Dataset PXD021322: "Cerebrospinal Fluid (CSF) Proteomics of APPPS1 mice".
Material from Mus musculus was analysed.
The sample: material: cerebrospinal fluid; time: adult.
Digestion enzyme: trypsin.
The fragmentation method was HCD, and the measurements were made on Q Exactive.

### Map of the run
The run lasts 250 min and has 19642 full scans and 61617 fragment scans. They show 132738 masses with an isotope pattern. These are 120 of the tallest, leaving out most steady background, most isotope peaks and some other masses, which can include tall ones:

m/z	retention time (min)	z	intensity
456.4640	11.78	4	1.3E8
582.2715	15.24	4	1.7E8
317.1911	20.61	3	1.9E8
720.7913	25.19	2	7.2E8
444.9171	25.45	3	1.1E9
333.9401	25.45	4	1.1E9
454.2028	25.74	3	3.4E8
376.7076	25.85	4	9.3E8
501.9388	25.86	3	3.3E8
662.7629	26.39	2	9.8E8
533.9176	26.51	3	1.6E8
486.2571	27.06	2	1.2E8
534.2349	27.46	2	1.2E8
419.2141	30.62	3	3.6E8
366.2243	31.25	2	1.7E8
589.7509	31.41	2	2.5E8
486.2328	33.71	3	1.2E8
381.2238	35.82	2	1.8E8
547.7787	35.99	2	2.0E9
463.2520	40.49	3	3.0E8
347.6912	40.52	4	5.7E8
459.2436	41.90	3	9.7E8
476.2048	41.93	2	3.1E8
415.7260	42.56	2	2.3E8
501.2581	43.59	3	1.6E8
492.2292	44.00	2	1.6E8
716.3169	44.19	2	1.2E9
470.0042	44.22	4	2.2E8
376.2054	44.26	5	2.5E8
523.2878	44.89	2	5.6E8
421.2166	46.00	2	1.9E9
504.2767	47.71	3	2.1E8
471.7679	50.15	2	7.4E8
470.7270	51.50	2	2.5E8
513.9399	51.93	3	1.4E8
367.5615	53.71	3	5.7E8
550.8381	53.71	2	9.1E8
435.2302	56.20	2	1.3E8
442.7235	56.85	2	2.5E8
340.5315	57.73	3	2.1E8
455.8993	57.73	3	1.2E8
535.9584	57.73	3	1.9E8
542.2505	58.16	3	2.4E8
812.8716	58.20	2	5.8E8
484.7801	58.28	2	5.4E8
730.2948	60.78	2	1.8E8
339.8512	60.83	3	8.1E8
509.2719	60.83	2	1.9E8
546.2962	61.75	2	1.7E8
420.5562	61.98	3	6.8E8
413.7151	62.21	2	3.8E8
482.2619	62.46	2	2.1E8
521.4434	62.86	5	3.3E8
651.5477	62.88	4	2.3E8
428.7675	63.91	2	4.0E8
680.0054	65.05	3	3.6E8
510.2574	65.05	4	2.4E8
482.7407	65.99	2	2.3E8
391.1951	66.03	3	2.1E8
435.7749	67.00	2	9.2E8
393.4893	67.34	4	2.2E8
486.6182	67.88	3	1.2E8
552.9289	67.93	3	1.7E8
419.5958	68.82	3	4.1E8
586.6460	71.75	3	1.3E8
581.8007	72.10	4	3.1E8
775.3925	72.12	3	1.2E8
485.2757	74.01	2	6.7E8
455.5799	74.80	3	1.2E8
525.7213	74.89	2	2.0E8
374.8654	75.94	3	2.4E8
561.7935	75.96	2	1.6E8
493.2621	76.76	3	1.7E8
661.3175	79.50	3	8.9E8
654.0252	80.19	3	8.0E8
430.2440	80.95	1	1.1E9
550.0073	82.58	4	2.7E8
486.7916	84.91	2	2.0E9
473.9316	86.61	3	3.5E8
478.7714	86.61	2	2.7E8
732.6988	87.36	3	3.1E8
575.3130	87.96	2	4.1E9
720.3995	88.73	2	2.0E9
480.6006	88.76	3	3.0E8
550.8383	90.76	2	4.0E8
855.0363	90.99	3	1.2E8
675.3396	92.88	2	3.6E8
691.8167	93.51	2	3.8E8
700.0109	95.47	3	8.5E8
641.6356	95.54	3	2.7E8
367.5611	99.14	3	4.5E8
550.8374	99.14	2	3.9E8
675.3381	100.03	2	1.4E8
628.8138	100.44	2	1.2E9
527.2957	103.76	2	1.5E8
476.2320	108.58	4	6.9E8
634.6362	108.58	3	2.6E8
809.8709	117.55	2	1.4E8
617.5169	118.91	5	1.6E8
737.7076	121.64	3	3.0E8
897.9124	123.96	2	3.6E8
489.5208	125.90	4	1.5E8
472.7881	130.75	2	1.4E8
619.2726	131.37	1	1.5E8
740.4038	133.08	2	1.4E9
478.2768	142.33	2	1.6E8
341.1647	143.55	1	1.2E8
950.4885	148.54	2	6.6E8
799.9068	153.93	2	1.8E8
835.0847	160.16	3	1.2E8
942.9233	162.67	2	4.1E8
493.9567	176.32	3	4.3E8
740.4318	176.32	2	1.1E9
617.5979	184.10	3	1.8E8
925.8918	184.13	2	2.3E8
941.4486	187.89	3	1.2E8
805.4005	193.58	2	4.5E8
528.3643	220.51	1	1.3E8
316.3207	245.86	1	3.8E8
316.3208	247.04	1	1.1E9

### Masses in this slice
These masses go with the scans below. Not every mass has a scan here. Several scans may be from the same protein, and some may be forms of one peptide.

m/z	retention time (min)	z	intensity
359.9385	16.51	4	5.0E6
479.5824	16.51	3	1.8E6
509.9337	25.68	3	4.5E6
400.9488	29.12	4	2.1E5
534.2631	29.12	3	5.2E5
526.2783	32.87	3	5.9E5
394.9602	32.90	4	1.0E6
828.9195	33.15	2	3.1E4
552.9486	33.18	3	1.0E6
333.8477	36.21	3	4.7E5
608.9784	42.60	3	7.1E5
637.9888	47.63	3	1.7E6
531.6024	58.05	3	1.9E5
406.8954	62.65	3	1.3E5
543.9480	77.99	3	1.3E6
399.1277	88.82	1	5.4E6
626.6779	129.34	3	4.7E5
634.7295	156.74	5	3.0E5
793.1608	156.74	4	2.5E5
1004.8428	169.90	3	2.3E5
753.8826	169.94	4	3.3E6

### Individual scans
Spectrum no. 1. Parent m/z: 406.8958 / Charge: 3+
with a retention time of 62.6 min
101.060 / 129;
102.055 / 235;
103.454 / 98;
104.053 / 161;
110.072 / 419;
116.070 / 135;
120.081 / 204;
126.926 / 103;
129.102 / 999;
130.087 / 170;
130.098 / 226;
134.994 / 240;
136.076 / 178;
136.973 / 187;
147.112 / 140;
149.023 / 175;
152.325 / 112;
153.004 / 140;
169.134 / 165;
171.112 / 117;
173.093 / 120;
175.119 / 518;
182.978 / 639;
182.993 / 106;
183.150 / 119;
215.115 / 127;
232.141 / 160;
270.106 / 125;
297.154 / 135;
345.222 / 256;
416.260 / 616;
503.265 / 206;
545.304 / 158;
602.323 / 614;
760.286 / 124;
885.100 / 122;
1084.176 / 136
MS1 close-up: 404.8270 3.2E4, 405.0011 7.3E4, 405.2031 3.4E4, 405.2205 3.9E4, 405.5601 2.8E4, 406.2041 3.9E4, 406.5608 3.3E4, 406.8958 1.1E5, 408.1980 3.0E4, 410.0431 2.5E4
What each peak is: 175.119 = y1 | 232.141 = y2 | 345.222 = y3 | 416.260 = y4 | 545.304 = y5 | 602.323 = y6 | 503.265 = b5 | 215.115 = y2-NH3 | 102.055 = immonium E | 104.053 = immonium M
Peptide: KATAMLGEALGR via the M+1 peak
Confidence: high
From: Coiled-coil glutamate-rich protein 2 (Ccer2, J3QPU5)

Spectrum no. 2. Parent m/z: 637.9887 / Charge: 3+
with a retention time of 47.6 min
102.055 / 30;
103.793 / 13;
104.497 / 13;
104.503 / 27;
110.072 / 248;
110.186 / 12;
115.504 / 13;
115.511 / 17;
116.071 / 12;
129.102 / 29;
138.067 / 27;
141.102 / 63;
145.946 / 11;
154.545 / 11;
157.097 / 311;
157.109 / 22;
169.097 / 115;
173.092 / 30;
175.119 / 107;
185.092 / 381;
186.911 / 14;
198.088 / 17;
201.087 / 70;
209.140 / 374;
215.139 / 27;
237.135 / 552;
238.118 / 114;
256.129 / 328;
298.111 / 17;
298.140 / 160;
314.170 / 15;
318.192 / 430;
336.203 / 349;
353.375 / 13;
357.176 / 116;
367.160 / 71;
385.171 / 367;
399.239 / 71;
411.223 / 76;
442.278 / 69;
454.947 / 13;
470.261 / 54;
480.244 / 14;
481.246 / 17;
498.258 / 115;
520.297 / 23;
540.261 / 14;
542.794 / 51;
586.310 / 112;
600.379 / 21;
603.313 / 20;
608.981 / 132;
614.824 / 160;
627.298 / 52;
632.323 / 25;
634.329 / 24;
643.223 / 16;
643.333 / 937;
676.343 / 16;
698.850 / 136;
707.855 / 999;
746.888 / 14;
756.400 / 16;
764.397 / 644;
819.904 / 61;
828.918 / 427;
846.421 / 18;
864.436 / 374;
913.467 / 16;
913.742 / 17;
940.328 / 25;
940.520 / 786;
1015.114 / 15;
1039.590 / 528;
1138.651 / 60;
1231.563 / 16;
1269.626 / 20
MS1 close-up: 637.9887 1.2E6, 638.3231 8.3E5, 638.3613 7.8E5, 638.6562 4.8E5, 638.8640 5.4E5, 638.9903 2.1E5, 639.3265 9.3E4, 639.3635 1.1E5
What each peak is: 175.119 = y1 | 442.278 = y4 | 399.239 = y8²⁺ | 542.794 = y11²⁺ | 586.310 = y12²⁺ | 614.824 = y13²⁺ | 643.333 = y14²⁺ | 707.855 = y15²⁺ | 764.397 = y16²⁺ | 828.918 = y17²⁺ | 864.436 = y18²⁺ | 608.981 = y19³⁺ | 185.092 = b2 | 256.129 = b3 | 385.171 = b4 | 498.258 = b5 | 627.298 = b6 | 157.109 = y1-H2O | 634.329 = y14-H2O²⁺ | 698.850 = y15-H2O²⁺ | 238.118 = b3-H2O | 367.160 = b4-H2O | 480.244 = b5-H2O | 157.097 = a2 | 357.176 = a4 | 470.261 = a5 | 141.102 = internal-PA-CO | 169.097 = internal-PA | 173.092 = internal-AE-CO | 201.087 = internal-AE | 298.140 = internal-PAE | 314.170 = internal-AEL | 411.223 = internal-PAEL | 102.055 = immonium E
Peptide: SPAELEGGSASEGAARPVAR
Confidence: high
From: Macrophage colony-stimulating factor 1 (Csf1, P07141)
Probable second peptide in the scan: HVVPNEVVVQR (2+, m/z 638.36): 237.135 = b2 | 336.203 = b3 | 600.379 = y5 | 676.343 = b6 | 940.520 = y8 | 1039.590 = y9 | 1138.651 = y10

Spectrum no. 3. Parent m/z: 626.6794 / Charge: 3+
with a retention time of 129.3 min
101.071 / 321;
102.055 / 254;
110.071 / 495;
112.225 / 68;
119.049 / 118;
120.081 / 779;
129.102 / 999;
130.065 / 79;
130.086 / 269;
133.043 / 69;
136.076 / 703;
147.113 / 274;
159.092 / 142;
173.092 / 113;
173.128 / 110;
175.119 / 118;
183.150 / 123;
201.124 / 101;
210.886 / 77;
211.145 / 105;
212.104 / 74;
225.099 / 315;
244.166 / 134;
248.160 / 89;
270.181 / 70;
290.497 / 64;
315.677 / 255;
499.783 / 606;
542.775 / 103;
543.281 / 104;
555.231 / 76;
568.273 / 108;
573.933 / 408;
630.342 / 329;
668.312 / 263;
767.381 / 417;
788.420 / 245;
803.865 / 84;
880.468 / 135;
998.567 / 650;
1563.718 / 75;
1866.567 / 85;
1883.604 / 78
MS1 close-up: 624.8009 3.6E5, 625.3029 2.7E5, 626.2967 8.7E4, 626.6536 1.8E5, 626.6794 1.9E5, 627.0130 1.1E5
What each peak is: 175.119 = y1 | 788.420 = y7 | 998.567 = y9 | 499.783 = y9²⁺ | 225.099 = b2 | 555.231 = b5 | 668.312 = b6 | 767.381 = b7 | 880.468 = b8 | 270.181 = internal-GIV | 102.055 = immonium E | 110.071 = immonium H | 159.092 = immonium W
Peptide: SHSWGIVLPLGELEGKR
Confidence: fairly high
From: Macrophage colony-stimulating factor 1 (Csf1, P07141)

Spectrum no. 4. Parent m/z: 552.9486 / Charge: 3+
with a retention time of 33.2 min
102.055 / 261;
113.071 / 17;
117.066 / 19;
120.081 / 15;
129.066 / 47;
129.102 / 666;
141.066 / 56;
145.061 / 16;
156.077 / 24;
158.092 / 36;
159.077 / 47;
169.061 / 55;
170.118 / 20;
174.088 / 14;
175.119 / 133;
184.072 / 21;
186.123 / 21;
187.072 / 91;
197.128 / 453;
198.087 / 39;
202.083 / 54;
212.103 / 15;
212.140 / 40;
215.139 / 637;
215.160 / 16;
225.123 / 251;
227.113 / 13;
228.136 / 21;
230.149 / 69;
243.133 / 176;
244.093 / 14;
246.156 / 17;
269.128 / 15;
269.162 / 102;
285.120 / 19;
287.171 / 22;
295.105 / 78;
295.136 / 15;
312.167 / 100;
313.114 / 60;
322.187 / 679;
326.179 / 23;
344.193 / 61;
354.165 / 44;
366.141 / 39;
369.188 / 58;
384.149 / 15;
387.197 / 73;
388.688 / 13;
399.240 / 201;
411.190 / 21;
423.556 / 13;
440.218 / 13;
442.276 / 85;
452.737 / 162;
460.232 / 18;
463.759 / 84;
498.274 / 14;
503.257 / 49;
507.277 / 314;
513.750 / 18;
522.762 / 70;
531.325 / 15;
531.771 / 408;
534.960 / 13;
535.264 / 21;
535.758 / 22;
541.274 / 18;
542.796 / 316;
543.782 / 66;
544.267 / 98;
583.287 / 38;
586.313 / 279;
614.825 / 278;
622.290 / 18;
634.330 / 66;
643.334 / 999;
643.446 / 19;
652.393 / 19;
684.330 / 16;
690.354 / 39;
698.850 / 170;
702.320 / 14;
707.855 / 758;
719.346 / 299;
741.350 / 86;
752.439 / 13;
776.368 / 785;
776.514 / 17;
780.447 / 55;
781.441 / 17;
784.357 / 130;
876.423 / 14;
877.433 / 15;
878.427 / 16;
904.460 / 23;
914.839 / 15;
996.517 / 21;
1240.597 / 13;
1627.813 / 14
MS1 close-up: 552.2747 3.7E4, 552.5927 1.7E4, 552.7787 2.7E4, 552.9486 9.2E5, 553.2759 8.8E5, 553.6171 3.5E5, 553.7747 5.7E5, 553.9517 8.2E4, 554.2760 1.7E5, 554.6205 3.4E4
Compared with scan 2, this peptide measures about 255.12 Da lighter. The peaks in common include scan 2's y1, y4, y8²⁺, y11²⁺, y12²⁺, y13²⁺, y14²⁺ and y15²⁺. Shifted by that mass: that scan's b5 to 243.133 (b2 here).
What each peak is: 175.119 = y1 | 246.156 = y2 | 442.276 = y4 | 399.240 = y8²⁺ | 463.759 = y9²⁺ | 507.277 = y10²⁺ | 542.796 = y11²⁺ | 586.313 = y12²⁺ | 614.825 = y13²⁺ | 643.334 = y14²⁺ | 707.855 = y15²⁺ | 243.133 = b2 | 158.092 = y1-NH3 | 652.393 = y6-NH3 | 780.447 = y8-NH3 | 996.517 = y10-NH3 | 498.274 = y10-H2O²⁺ | 634.330 = y14-H2O²⁺ | 698.850 = y15-H2O²⁺ | 225.123 = b2-H2O | 354.165 = b3-H2O | 411.190 = b4-H2O | 102.055 = a1 | 215.139 = a2 | 117.066 = internal-GS-CO | 129.066 = internal-GA | 141.066 = internal-SA-H2O | 145.061 = internal-GS | 159.077 = internal-SA | 169.061 = internal-EG-H2O | 184.072 = internal-GGS-H2O | 187.072 = internal-EG | 197.128 = internal-PV | 202.083 = internal-GGS | 244.093 = internal-EGG
Peptide: ELEGGSASEGAARPVAR
Confidence: high
From: Macrophage colony-stimulating factor 1 (Csf1, P07141)

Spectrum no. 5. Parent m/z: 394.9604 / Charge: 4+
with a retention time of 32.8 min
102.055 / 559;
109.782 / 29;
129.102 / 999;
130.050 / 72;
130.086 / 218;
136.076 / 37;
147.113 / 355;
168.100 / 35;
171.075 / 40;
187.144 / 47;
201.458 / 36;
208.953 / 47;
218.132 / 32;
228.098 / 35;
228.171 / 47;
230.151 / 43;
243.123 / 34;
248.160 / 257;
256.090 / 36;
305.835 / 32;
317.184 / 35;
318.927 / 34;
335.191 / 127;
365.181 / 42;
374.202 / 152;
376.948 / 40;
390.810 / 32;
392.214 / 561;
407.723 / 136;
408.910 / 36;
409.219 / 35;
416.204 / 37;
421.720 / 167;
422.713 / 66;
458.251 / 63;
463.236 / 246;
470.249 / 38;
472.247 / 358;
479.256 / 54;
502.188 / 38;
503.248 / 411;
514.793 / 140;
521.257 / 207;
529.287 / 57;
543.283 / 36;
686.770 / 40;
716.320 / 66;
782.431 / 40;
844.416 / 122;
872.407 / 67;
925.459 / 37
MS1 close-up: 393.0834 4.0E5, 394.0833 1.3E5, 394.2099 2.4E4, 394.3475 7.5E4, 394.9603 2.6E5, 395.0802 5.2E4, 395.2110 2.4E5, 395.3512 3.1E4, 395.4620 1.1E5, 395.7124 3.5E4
What each peak is: 147.113 = y1 | 248.160 = y2 | 335.191 = y3 | 168.100 = y3²⁺ | 392.214 = y4 | 521.257 = y5 | 228.171 = b2 | 365.181 = b6²⁺ | 421.720 = b7²⁺ | 472.247 = b8²⁺ | 129.102 = y1-H2O | 130.086 = y1-NH3 | 230.151 = y2-H2O | 317.184 = y3-H2O | 374.202 = y4-H2O | 503.248 = y5-H2O | 463.236 = b8-H2O²⁺ | 502.188 = internal-DDDR | 102.055 = immonium E
Peptide: VKDDDRITLEGSTK
Confidence: high
From: Sodium channel regulatory subunit beta-4 (Scn4b, Q7M729)

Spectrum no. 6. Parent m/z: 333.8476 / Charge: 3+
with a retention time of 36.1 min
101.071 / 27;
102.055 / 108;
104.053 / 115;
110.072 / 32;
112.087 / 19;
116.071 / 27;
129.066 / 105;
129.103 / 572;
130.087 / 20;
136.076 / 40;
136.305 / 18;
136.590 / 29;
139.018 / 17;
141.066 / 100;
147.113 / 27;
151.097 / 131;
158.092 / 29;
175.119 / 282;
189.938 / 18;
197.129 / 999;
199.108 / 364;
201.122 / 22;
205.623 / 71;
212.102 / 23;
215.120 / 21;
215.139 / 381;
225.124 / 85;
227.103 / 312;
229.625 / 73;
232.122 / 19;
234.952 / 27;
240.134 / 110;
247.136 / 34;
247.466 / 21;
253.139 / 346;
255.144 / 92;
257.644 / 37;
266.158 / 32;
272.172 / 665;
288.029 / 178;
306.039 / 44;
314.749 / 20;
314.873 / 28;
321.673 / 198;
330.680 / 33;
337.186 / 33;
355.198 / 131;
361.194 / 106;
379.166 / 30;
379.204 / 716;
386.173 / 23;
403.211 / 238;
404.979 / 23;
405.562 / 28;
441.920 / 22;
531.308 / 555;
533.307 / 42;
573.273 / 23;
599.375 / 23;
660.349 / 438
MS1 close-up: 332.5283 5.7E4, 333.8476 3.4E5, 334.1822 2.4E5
What each peak is: 175.119 = y1 | 272.172 = y2 | 136.590 = y2²⁺ | 403.211 = y3 | 531.308 = y4 | 266.158 = y4²⁺ | 660.349 = y5 | 330.680 = y5²⁺ | 379.204 = y6²⁺ | 253.139 = y6³⁺ | 158.092 = y1-NH3 | 255.144 = y2-NH3 | 257.644 = y4-NH3²⁺ | 321.673 = y5-H2O²⁺ | 225.124 = b2-H2O | 102.055 = a1 | 215.139 = a2 | 199.108 = internal-PE-CO | 227.103 = internal-PE | 337.186 = internal-PEK-H2O | 355.198 = internal-PEK | 104.053 = immonium M | 112.087 = immonium R-NH3
Peptide: ELPEKMPR
Confidence: high
From: Decorin (Dcn, P28654)

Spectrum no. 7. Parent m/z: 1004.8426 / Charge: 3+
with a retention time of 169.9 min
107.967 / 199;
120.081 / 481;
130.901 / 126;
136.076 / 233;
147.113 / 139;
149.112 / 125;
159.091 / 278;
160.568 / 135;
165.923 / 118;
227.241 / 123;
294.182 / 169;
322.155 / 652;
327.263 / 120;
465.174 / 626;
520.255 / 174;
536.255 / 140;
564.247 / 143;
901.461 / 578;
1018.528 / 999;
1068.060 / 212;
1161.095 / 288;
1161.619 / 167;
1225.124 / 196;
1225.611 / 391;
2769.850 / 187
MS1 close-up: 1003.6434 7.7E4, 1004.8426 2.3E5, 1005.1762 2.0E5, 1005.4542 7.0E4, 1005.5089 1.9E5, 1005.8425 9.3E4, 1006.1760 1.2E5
What each peak is: 147.113 = y1 | 294.182 = y2 | 901.461 = y16²⁺ | 1018.528 = y18²⁺ | 1068.060 = y19²⁺ | 1161.095 = y21²⁺ | 1225.124 = y22²⁺ | 465.174 = b3 | 564.247 = b4 | 322.155 = a2 | 120.081 = immonium F | 136.076 = immonium Y | 159.091 = immonium W
Peptide: WYDVQSVVPHPGSRPDSLEDDLILFK
Confidence: fairly high
From: Complement factor D (Cfd, P03953)

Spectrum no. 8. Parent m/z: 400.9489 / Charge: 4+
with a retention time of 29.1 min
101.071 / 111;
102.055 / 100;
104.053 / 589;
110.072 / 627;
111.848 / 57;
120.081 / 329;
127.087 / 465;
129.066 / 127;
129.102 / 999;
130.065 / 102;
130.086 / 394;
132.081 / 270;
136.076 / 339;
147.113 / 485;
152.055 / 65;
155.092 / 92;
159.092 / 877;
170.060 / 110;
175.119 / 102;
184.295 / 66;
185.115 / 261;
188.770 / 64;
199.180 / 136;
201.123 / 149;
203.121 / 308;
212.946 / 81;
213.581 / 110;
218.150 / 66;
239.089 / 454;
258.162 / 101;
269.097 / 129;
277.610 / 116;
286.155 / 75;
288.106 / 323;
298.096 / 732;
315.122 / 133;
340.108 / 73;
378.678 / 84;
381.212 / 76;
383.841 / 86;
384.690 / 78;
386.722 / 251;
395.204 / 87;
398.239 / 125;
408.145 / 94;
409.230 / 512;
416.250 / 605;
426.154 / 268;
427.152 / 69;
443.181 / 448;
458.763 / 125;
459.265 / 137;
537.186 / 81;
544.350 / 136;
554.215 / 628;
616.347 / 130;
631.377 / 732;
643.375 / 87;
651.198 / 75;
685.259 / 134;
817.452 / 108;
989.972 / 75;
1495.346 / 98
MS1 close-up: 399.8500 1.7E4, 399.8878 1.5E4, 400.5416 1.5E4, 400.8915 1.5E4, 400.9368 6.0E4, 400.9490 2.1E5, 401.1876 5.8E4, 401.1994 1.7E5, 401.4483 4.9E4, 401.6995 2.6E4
What each peak is: 147.113 = y1 | 218.150 = y2 | 416.250 = y4 | 544.350 = y5 | 631.377 = y6 | 817.452 = y7 | 409.230 = y7²⁺ | 458.763 = y8²⁺ | 298.096 = b2 | 426.154 = b3 | 213.581 = b3²⁺ | 554.215 = b4 | 277.610 = b4²⁺ | 685.259 = b5 | 129.102 = y1-H2O | 130.086 = y1-NH3 | 201.123 = y2-NH3 | 398.239 = y4-H2O | 408.145 = b3-H2O | 537.186 = b4-NH3 | 269.097 = b4-NH3²⁺ | 258.162 = internal-VW-CO | 286.155 = internal-VW | 101.071 = immonium Q | 104.053 = immonium M | 110.072 = immonium H | 159.092 = immonium W | 459.265 = y8²⁺ isotope
Peptide: HC[Carbamidomethyl]QQMVWSKPTAK
Confidence: high
From: Prosaposin (Psap, Q61207)

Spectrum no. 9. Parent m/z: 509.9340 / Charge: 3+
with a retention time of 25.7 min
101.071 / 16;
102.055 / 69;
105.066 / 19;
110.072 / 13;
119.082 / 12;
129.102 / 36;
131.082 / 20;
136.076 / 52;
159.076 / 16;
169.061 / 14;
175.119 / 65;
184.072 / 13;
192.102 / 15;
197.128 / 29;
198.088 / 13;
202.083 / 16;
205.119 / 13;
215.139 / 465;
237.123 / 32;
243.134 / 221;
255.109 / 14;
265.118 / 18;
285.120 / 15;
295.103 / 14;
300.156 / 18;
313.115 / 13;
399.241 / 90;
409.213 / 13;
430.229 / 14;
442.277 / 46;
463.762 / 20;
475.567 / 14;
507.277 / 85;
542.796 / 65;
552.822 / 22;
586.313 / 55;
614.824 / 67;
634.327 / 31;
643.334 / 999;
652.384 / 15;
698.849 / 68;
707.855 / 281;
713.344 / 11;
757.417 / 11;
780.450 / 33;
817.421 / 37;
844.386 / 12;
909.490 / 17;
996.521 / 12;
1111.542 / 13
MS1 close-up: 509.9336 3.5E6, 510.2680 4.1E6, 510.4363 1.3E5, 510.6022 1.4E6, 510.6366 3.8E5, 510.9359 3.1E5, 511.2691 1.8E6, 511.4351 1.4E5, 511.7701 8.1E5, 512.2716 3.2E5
Compared with scan 4, the neutral mass is about 129.04 Da lighter. The peaks in common include scan 4's y8²⁺, y9²⁺, y10²⁺, y11²⁺, y12²⁺, y13²⁺, y14²⁺ and y15²⁺.
What each peak is: 175.119 = y1 | 442.277 = y4 | 399.241 = y8²⁺ | 463.762 = y9²⁺ | 507.277 = y10²⁺ | 542.796 = y11²⁺ | 586.313 = y12²⁺ | 614.824 = y13²⁺ | 643.334 = y14²⁺ | 707.855 = y15²⁺ | 243.134 = b2 | 300.156 = b3 | 652.384 = y6-NH3 | 780.450 = y8-NH3 | 909.490 = y9-NH3 | 996.521 = y10-NH3 | 634.327 = y14-H2O²⁺ | 698.849 = y15-H2O²⁺ | 215.139 = a2 | 131.082 = internal-SA-CO | 159.076 = internal-SA | 184.072 = internal-GGS-H2O | 197.128 = internal-PV | 202.083 = internal-GGS | 102.055 = immonium E
Peptide: LEGGSASEGAARPVAR
Confidence: high
From: Macrophage colony-stimulating factor 1 (Csf1, P07141)

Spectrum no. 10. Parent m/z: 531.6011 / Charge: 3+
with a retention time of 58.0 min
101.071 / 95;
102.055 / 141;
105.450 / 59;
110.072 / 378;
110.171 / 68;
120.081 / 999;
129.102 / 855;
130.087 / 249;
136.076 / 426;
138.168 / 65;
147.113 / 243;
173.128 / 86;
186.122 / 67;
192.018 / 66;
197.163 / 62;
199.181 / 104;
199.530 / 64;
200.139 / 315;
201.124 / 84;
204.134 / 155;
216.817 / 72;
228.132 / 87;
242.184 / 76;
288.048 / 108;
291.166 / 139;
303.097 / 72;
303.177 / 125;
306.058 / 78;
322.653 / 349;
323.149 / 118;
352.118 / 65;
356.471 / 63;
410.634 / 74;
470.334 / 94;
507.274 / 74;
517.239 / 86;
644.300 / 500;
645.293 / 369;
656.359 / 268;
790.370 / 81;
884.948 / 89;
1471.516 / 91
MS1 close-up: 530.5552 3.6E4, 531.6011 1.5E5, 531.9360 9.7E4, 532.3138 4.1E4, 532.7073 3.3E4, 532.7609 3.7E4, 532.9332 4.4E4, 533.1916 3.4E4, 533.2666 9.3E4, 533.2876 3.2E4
What each peak is: 147.113 = y1 | 204.134 = y2 | 291.166 = y3 | 790.370 = y7 | 242.184 = b2 | 656.359 = b6 | 129.102 = y1-H2O | 130.087 = y1-NH3 | 186.122 = y2-H2O | 101.071 = immonium Q | 102.055 = immonium E | 120.081 = immonium F
Peptide: KLLGEDFNQQESGK
Confidence: fairly high
From: Coiled-coil glutamate-rich protein 2 (Ccer2, J3QPU5)

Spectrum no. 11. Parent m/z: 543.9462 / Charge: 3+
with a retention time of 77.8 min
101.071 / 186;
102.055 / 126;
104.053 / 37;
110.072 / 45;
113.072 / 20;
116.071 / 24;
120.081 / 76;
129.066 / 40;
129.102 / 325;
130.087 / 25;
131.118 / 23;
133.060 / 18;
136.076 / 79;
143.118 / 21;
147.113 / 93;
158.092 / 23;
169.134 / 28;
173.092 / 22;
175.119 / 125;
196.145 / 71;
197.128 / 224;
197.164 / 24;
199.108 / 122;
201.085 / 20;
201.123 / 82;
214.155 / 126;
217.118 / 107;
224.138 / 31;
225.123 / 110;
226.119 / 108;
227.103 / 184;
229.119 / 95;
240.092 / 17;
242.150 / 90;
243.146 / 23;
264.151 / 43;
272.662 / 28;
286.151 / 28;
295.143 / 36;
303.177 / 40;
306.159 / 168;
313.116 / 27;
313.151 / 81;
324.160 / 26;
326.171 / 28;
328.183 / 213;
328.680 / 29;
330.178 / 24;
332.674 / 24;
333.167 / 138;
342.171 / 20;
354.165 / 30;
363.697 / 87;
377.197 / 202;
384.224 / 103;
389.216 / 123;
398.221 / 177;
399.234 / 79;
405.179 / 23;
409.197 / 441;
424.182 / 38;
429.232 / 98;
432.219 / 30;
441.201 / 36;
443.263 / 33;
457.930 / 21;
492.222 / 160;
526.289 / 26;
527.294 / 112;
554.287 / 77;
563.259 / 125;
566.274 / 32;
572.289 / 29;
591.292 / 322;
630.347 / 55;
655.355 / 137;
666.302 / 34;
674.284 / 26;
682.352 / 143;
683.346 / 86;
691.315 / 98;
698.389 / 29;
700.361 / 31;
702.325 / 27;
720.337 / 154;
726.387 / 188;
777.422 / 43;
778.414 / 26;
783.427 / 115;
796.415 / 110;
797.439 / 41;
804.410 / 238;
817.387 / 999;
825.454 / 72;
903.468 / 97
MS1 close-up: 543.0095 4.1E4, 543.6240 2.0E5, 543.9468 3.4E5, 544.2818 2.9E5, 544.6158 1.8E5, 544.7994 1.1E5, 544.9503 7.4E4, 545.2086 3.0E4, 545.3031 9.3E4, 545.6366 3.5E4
What each peak is: 175.119 = y1 | 377.197 = y3 | 492.222 = y4 | 591.292 = y5 | 720.337 = y6 | 817.387 = y7 | 409.197 = y7²⁺ | 242.150 = b2 | 700.361 = b6 | 158.092 = y1-NH3 | 702.325 = y6-H2O | 224.138 = b2-H2O | 225.123 = b2-NH3 | 354.165 = b3-NH3 | 441.201 = b4-NH3 | 682.352 = b6-H2O | 342.171 = b6-NH3²⁺ | 796.415 = b7-NH3 | 398.221 = b7-H2O²⁺ | 101.071 = a1 | 214.155 = a2 | 199.108 = internal-PE-CO | 201.123 = internal-EV-CO | 227.103 = internal-PE | 229.119 = internal-EV | 243.146 = internal-NK | 326.171 = internal-PEV | 330.178 = internal-SNK | 443.263 = internal-SNKI | 102.055 = immonium E | 104.053 = immonium M
Peptide: QLESNKIPEVDMAR
Confidence: high
From: Prosaposin (Psap, Q61207)
Probable second peptide in the scan: RELQQAVLQMEQR (3+, m/z 543.62): 286.151 = b2 | 303.177 = y2 | 399.234 = b3 | 432.219 = y3 | 527.294 = b4 | 563.259 = y4 | 655.355 = b5 | 691.315 = y5 | 726.387 = b6 | 825.454 = b7 | 903.468 = y7

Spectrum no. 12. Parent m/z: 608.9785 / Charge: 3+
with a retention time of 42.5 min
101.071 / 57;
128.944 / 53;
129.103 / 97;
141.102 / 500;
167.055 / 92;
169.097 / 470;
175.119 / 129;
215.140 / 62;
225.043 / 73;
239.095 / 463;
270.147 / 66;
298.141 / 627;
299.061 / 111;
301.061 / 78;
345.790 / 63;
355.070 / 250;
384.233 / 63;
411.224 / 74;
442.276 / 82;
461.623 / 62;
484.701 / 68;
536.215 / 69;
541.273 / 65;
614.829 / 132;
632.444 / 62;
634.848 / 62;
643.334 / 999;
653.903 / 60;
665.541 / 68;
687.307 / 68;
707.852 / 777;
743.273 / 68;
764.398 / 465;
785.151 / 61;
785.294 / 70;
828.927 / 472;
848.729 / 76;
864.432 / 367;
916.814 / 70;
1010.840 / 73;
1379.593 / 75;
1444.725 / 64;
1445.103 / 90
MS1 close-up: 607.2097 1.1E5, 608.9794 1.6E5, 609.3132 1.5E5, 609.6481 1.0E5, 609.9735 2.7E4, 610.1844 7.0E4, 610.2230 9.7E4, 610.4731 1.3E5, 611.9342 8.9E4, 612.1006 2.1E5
Compared with scan 2, the neutral mass is about 87.03 Da lighter. The peaks in common include scan 2's y1, y4, y13²⁺, y14²⁺, y15²⁺, y16²⁺, y17²⁺ and y18²⁺. Moved by the same mass: that scan's b3 to 169.097 (b2 here), b4 to 298.141 (b3 here), b5 to 411.224 (b4 here).
What each peak is: 175.119 = y1 | 442.276 = y4 | 614.829 = y13²⁺ | 643.334 = y14²⁺ | 707.852 = y15²⁺ | 764.398 = y16²⁺ | 828.927 = y17²⁺ | 864.432 = y18²⁺ | 169.097 = b2 | 298.141 = b3 | 411.224 = b4 | 141.102 = a2 | 270.147 = a3
Peptide: PAELEGGSASEGAARPVAR
Confidence: fairly high
From: Macrophage colony-stimulating factor 1 (Csf1, P07141)

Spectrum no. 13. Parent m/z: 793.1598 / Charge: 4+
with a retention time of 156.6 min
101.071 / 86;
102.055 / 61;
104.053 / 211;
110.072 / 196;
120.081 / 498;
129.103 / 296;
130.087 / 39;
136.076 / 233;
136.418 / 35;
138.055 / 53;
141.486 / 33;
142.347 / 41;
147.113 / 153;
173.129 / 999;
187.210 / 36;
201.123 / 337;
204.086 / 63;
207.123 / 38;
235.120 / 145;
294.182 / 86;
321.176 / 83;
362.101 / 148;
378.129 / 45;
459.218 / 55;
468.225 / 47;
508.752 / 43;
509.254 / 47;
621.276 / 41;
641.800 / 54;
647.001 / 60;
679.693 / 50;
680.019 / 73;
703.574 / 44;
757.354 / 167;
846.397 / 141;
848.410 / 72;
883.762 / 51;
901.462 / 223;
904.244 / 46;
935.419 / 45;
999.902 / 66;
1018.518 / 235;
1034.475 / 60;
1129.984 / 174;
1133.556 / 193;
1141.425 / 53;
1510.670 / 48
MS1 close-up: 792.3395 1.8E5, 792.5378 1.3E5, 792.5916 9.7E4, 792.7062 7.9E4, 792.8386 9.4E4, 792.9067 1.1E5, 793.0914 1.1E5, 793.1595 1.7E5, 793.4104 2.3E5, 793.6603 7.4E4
What each peak is: 147.113 = y1 | 294.182 = y2 | 901.462 = y16²⁺ | 647.001 = y17³⁺ | 1018.518 = y18²⁺ | 621.276 = b4 | 848.410 = b6 | 935.419 = b7 | 468.225 = b7²⁺ | 1133.556 = b9 | 883.762 = b23³⁺ | 129.103 = y1-H2O | 130.087 = y1-NH3 | 459.218 = b7-H2O²⁺ | 508.752 = b8-H2O²⁺ | 101.071 = immonium Q | 102.055 = immonium E | 110.072 = immonium H | 120.081 = immonium F | 136.076 = immonium Y | 509.254 = b8-H2O²⁺ isotope
Peptide: RWYDVQSVVPHPGSRPDSLEDDLILFK via the M+1 peak
Confidence: fairly high
From: Complement factor D (Cfd, P03953)

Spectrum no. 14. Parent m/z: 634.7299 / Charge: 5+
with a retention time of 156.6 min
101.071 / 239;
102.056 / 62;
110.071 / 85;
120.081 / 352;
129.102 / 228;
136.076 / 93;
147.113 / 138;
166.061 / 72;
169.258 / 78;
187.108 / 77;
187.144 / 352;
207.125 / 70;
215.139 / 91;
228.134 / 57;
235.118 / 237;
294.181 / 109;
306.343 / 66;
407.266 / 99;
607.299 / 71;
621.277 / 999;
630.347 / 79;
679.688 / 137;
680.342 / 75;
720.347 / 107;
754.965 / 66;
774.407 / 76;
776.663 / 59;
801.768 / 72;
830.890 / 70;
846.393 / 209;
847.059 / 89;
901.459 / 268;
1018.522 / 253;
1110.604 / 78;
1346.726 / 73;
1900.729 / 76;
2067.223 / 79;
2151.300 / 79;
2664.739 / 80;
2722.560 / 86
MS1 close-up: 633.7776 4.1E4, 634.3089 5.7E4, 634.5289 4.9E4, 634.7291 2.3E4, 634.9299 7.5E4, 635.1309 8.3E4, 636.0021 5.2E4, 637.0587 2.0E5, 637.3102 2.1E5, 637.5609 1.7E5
What each peak is: 147.113 = y1 | 294.181 = y2 | 407.266 = y3 | 901.459 = y16²⁺ | 1018.522 = y18²⁺ | 774.407 = y21³⁺ | 621.277 = b4 | 720.347 = b5 | 129.102 = y1-H2O | 607.299 = b10-NH3²⁺ | 187.108 = internal-SV | 207.125 = internal-PH-CO | 228.134 = internal-VQ | 235.118 = internal-PH | 101.071 = immonium Q | 102.056 = immonium E | 110.071 = immonium H | 120.081 = immonium F | 136.076 = immonium Y
Peptide: RWYDVQSVVPHPGSRPDSLEDDLILFK via the M+1 peak
Confidence: fairly high
From: Complement factor D (Cfd, P03953)

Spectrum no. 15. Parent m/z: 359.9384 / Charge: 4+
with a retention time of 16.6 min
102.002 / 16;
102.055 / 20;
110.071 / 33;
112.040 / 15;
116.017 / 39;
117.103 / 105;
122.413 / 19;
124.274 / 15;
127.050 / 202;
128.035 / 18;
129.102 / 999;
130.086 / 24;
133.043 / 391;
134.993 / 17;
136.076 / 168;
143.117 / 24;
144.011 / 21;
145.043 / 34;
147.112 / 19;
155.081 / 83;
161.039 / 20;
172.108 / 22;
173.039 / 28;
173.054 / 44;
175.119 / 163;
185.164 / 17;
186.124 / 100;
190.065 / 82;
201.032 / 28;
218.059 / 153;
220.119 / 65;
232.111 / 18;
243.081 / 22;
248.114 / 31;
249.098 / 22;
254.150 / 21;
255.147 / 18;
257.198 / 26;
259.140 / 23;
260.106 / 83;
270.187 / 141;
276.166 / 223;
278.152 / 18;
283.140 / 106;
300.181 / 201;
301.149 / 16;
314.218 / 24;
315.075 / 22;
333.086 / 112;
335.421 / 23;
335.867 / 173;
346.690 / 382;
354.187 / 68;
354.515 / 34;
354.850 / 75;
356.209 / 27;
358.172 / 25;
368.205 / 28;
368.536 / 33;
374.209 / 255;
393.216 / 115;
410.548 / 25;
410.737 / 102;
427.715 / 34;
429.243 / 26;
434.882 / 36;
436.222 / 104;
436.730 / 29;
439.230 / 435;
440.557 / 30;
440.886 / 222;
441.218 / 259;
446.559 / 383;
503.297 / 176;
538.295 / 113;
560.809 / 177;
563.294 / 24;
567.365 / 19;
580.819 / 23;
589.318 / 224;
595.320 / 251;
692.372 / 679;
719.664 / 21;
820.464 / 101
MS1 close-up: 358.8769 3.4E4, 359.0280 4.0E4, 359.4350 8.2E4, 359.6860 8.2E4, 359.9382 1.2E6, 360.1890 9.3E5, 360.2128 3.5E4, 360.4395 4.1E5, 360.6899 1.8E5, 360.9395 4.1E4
What each peak is: 175.119 = y1 | 276.166 = y2 | 439.230 = y3 | 220.119 = y3²⁺ | 538.295 = y4 | 595.320 = y5 | 692.372 = y6 | 346.690 = y6²⁺ | 820.464 = y7 | 410.737 = y7²⁺ | 503.297 = y9²⁺ | 335.867 = y9³⁺ | 560.809 = y10²⁺ | 374.209 = y10³⁺ | 589.318 = y11²⁺ | 393.216 = y11³⁺ | 446.559 = y12³⁺ | 260.106 = b2 | 259.140 = y2-NH3 | 441.218 = b9-H2O²⁺ | 232.111 = a2 | 155.081 = internal-PG | 173.054 = internal-GN[Deamidated] | 186.124 = internal-GK | 190.065 = internal-C[Carbamidomethyl]G-CO | 218.059 = internal-C[Carbamidomethyl]G | 254.150 = internal-PGV | 257.198 = internal-KK | 301.149 = internal-N[Deamidated]GK | 314.218 = internal-GKK | 333.086 = internal-C[Carbamidomethyl]GN[Deamidated] | 358.172 = internal-GN[Deamidated]GK | 429.243 = internal-N[Deamidated]GKK | 133.043 = immonium C(cam) | 136.076 = immonium Y
Peptide: VC[Carbamidomethyl]GN[Deamidated]GKKPGVYTR
Confidence: high
From: Complement factor D (Cfd, P03953)

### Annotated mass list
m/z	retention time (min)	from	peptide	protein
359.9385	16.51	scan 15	VC[Carbamidomethyl]GN[Deamidated]GKKPGVYTR	Cfd
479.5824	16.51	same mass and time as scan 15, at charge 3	VC[Carbamidomethyl]GN[Deamidated]GKKPGVYTR	Cfd
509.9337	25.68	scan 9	LEGGSASEGAARPVAR	Csf1
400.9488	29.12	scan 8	HC[Carbamidomethyl]QQMVWSKPTAK	Psap
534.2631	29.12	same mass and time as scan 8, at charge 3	HC[Carbamidomethyl]QQMVWSKPTAK	Psap
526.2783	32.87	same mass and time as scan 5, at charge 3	VKDDDRITLEGSTK	Scn4b
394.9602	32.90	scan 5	VKDDDRITLEGSTK	Scn4b
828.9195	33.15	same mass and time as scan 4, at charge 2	ELEGGSASEGAARPVAR	Csf1
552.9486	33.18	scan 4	ELEGGSASEGAARPVAR	Csf1
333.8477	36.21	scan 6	ELPEKMPR	Dcn
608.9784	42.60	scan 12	PAELEGGSASEGAARPVAR	Csf1
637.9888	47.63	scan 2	SPAELEGGSASEGAARPVAR	Csf1
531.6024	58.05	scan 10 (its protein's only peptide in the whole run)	KLLGEDFNQQESGK	Ccer2 (rests on one peptide)
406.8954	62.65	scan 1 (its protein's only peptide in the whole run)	KATAMLGEALGR via the M+1 peak	Ccer2 (rests on one peptide)
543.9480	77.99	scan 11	QLESNKIPEVDMAR	Psap
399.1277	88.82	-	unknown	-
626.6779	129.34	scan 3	SHSWGIVLPLGELEGKR	Csf1
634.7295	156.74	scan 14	RWYDVQSVVPHPGSRPDSLEDDLILFK via the M+1 peak	Cfd
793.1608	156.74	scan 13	RWYDVQSVVPHPGSRPDSLEDDLILFK via the M+1 peak	Cfd
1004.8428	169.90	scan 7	WYDVQSVVPHPGSRPDSLEDDLILFK	Cfd
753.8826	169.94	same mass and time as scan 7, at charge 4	WYDVQSVVPHPGSRPDSLEDDLILFK	Cfd

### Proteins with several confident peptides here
- Scans 1 and 10: 2 peptides of Coiled-coil glutamate-rich protein 2 (Ccer2, J3QPU5). These scans cover residues 86-99 and 261-272 of its 274 residues.
- Scans 2, 3, 4, 9 and 12: 5 peptides of Macrophage colony-stimulating factor 1 (Csf1, P07141). These scans cover residues 425-441 and 448-467 of its 552 residues.
- Scans 7, 13, 14 and 15: 3 peptides of Complement factor D (Cfd, P03953). These scans cover residues 94-120 and 229-241 of its 259 residues.
- Scans 8 and 11: 2 peptides of Prosaposin (Psap, Q61207). These scans cover residues 47-59 and 152-165 of its 557 residues.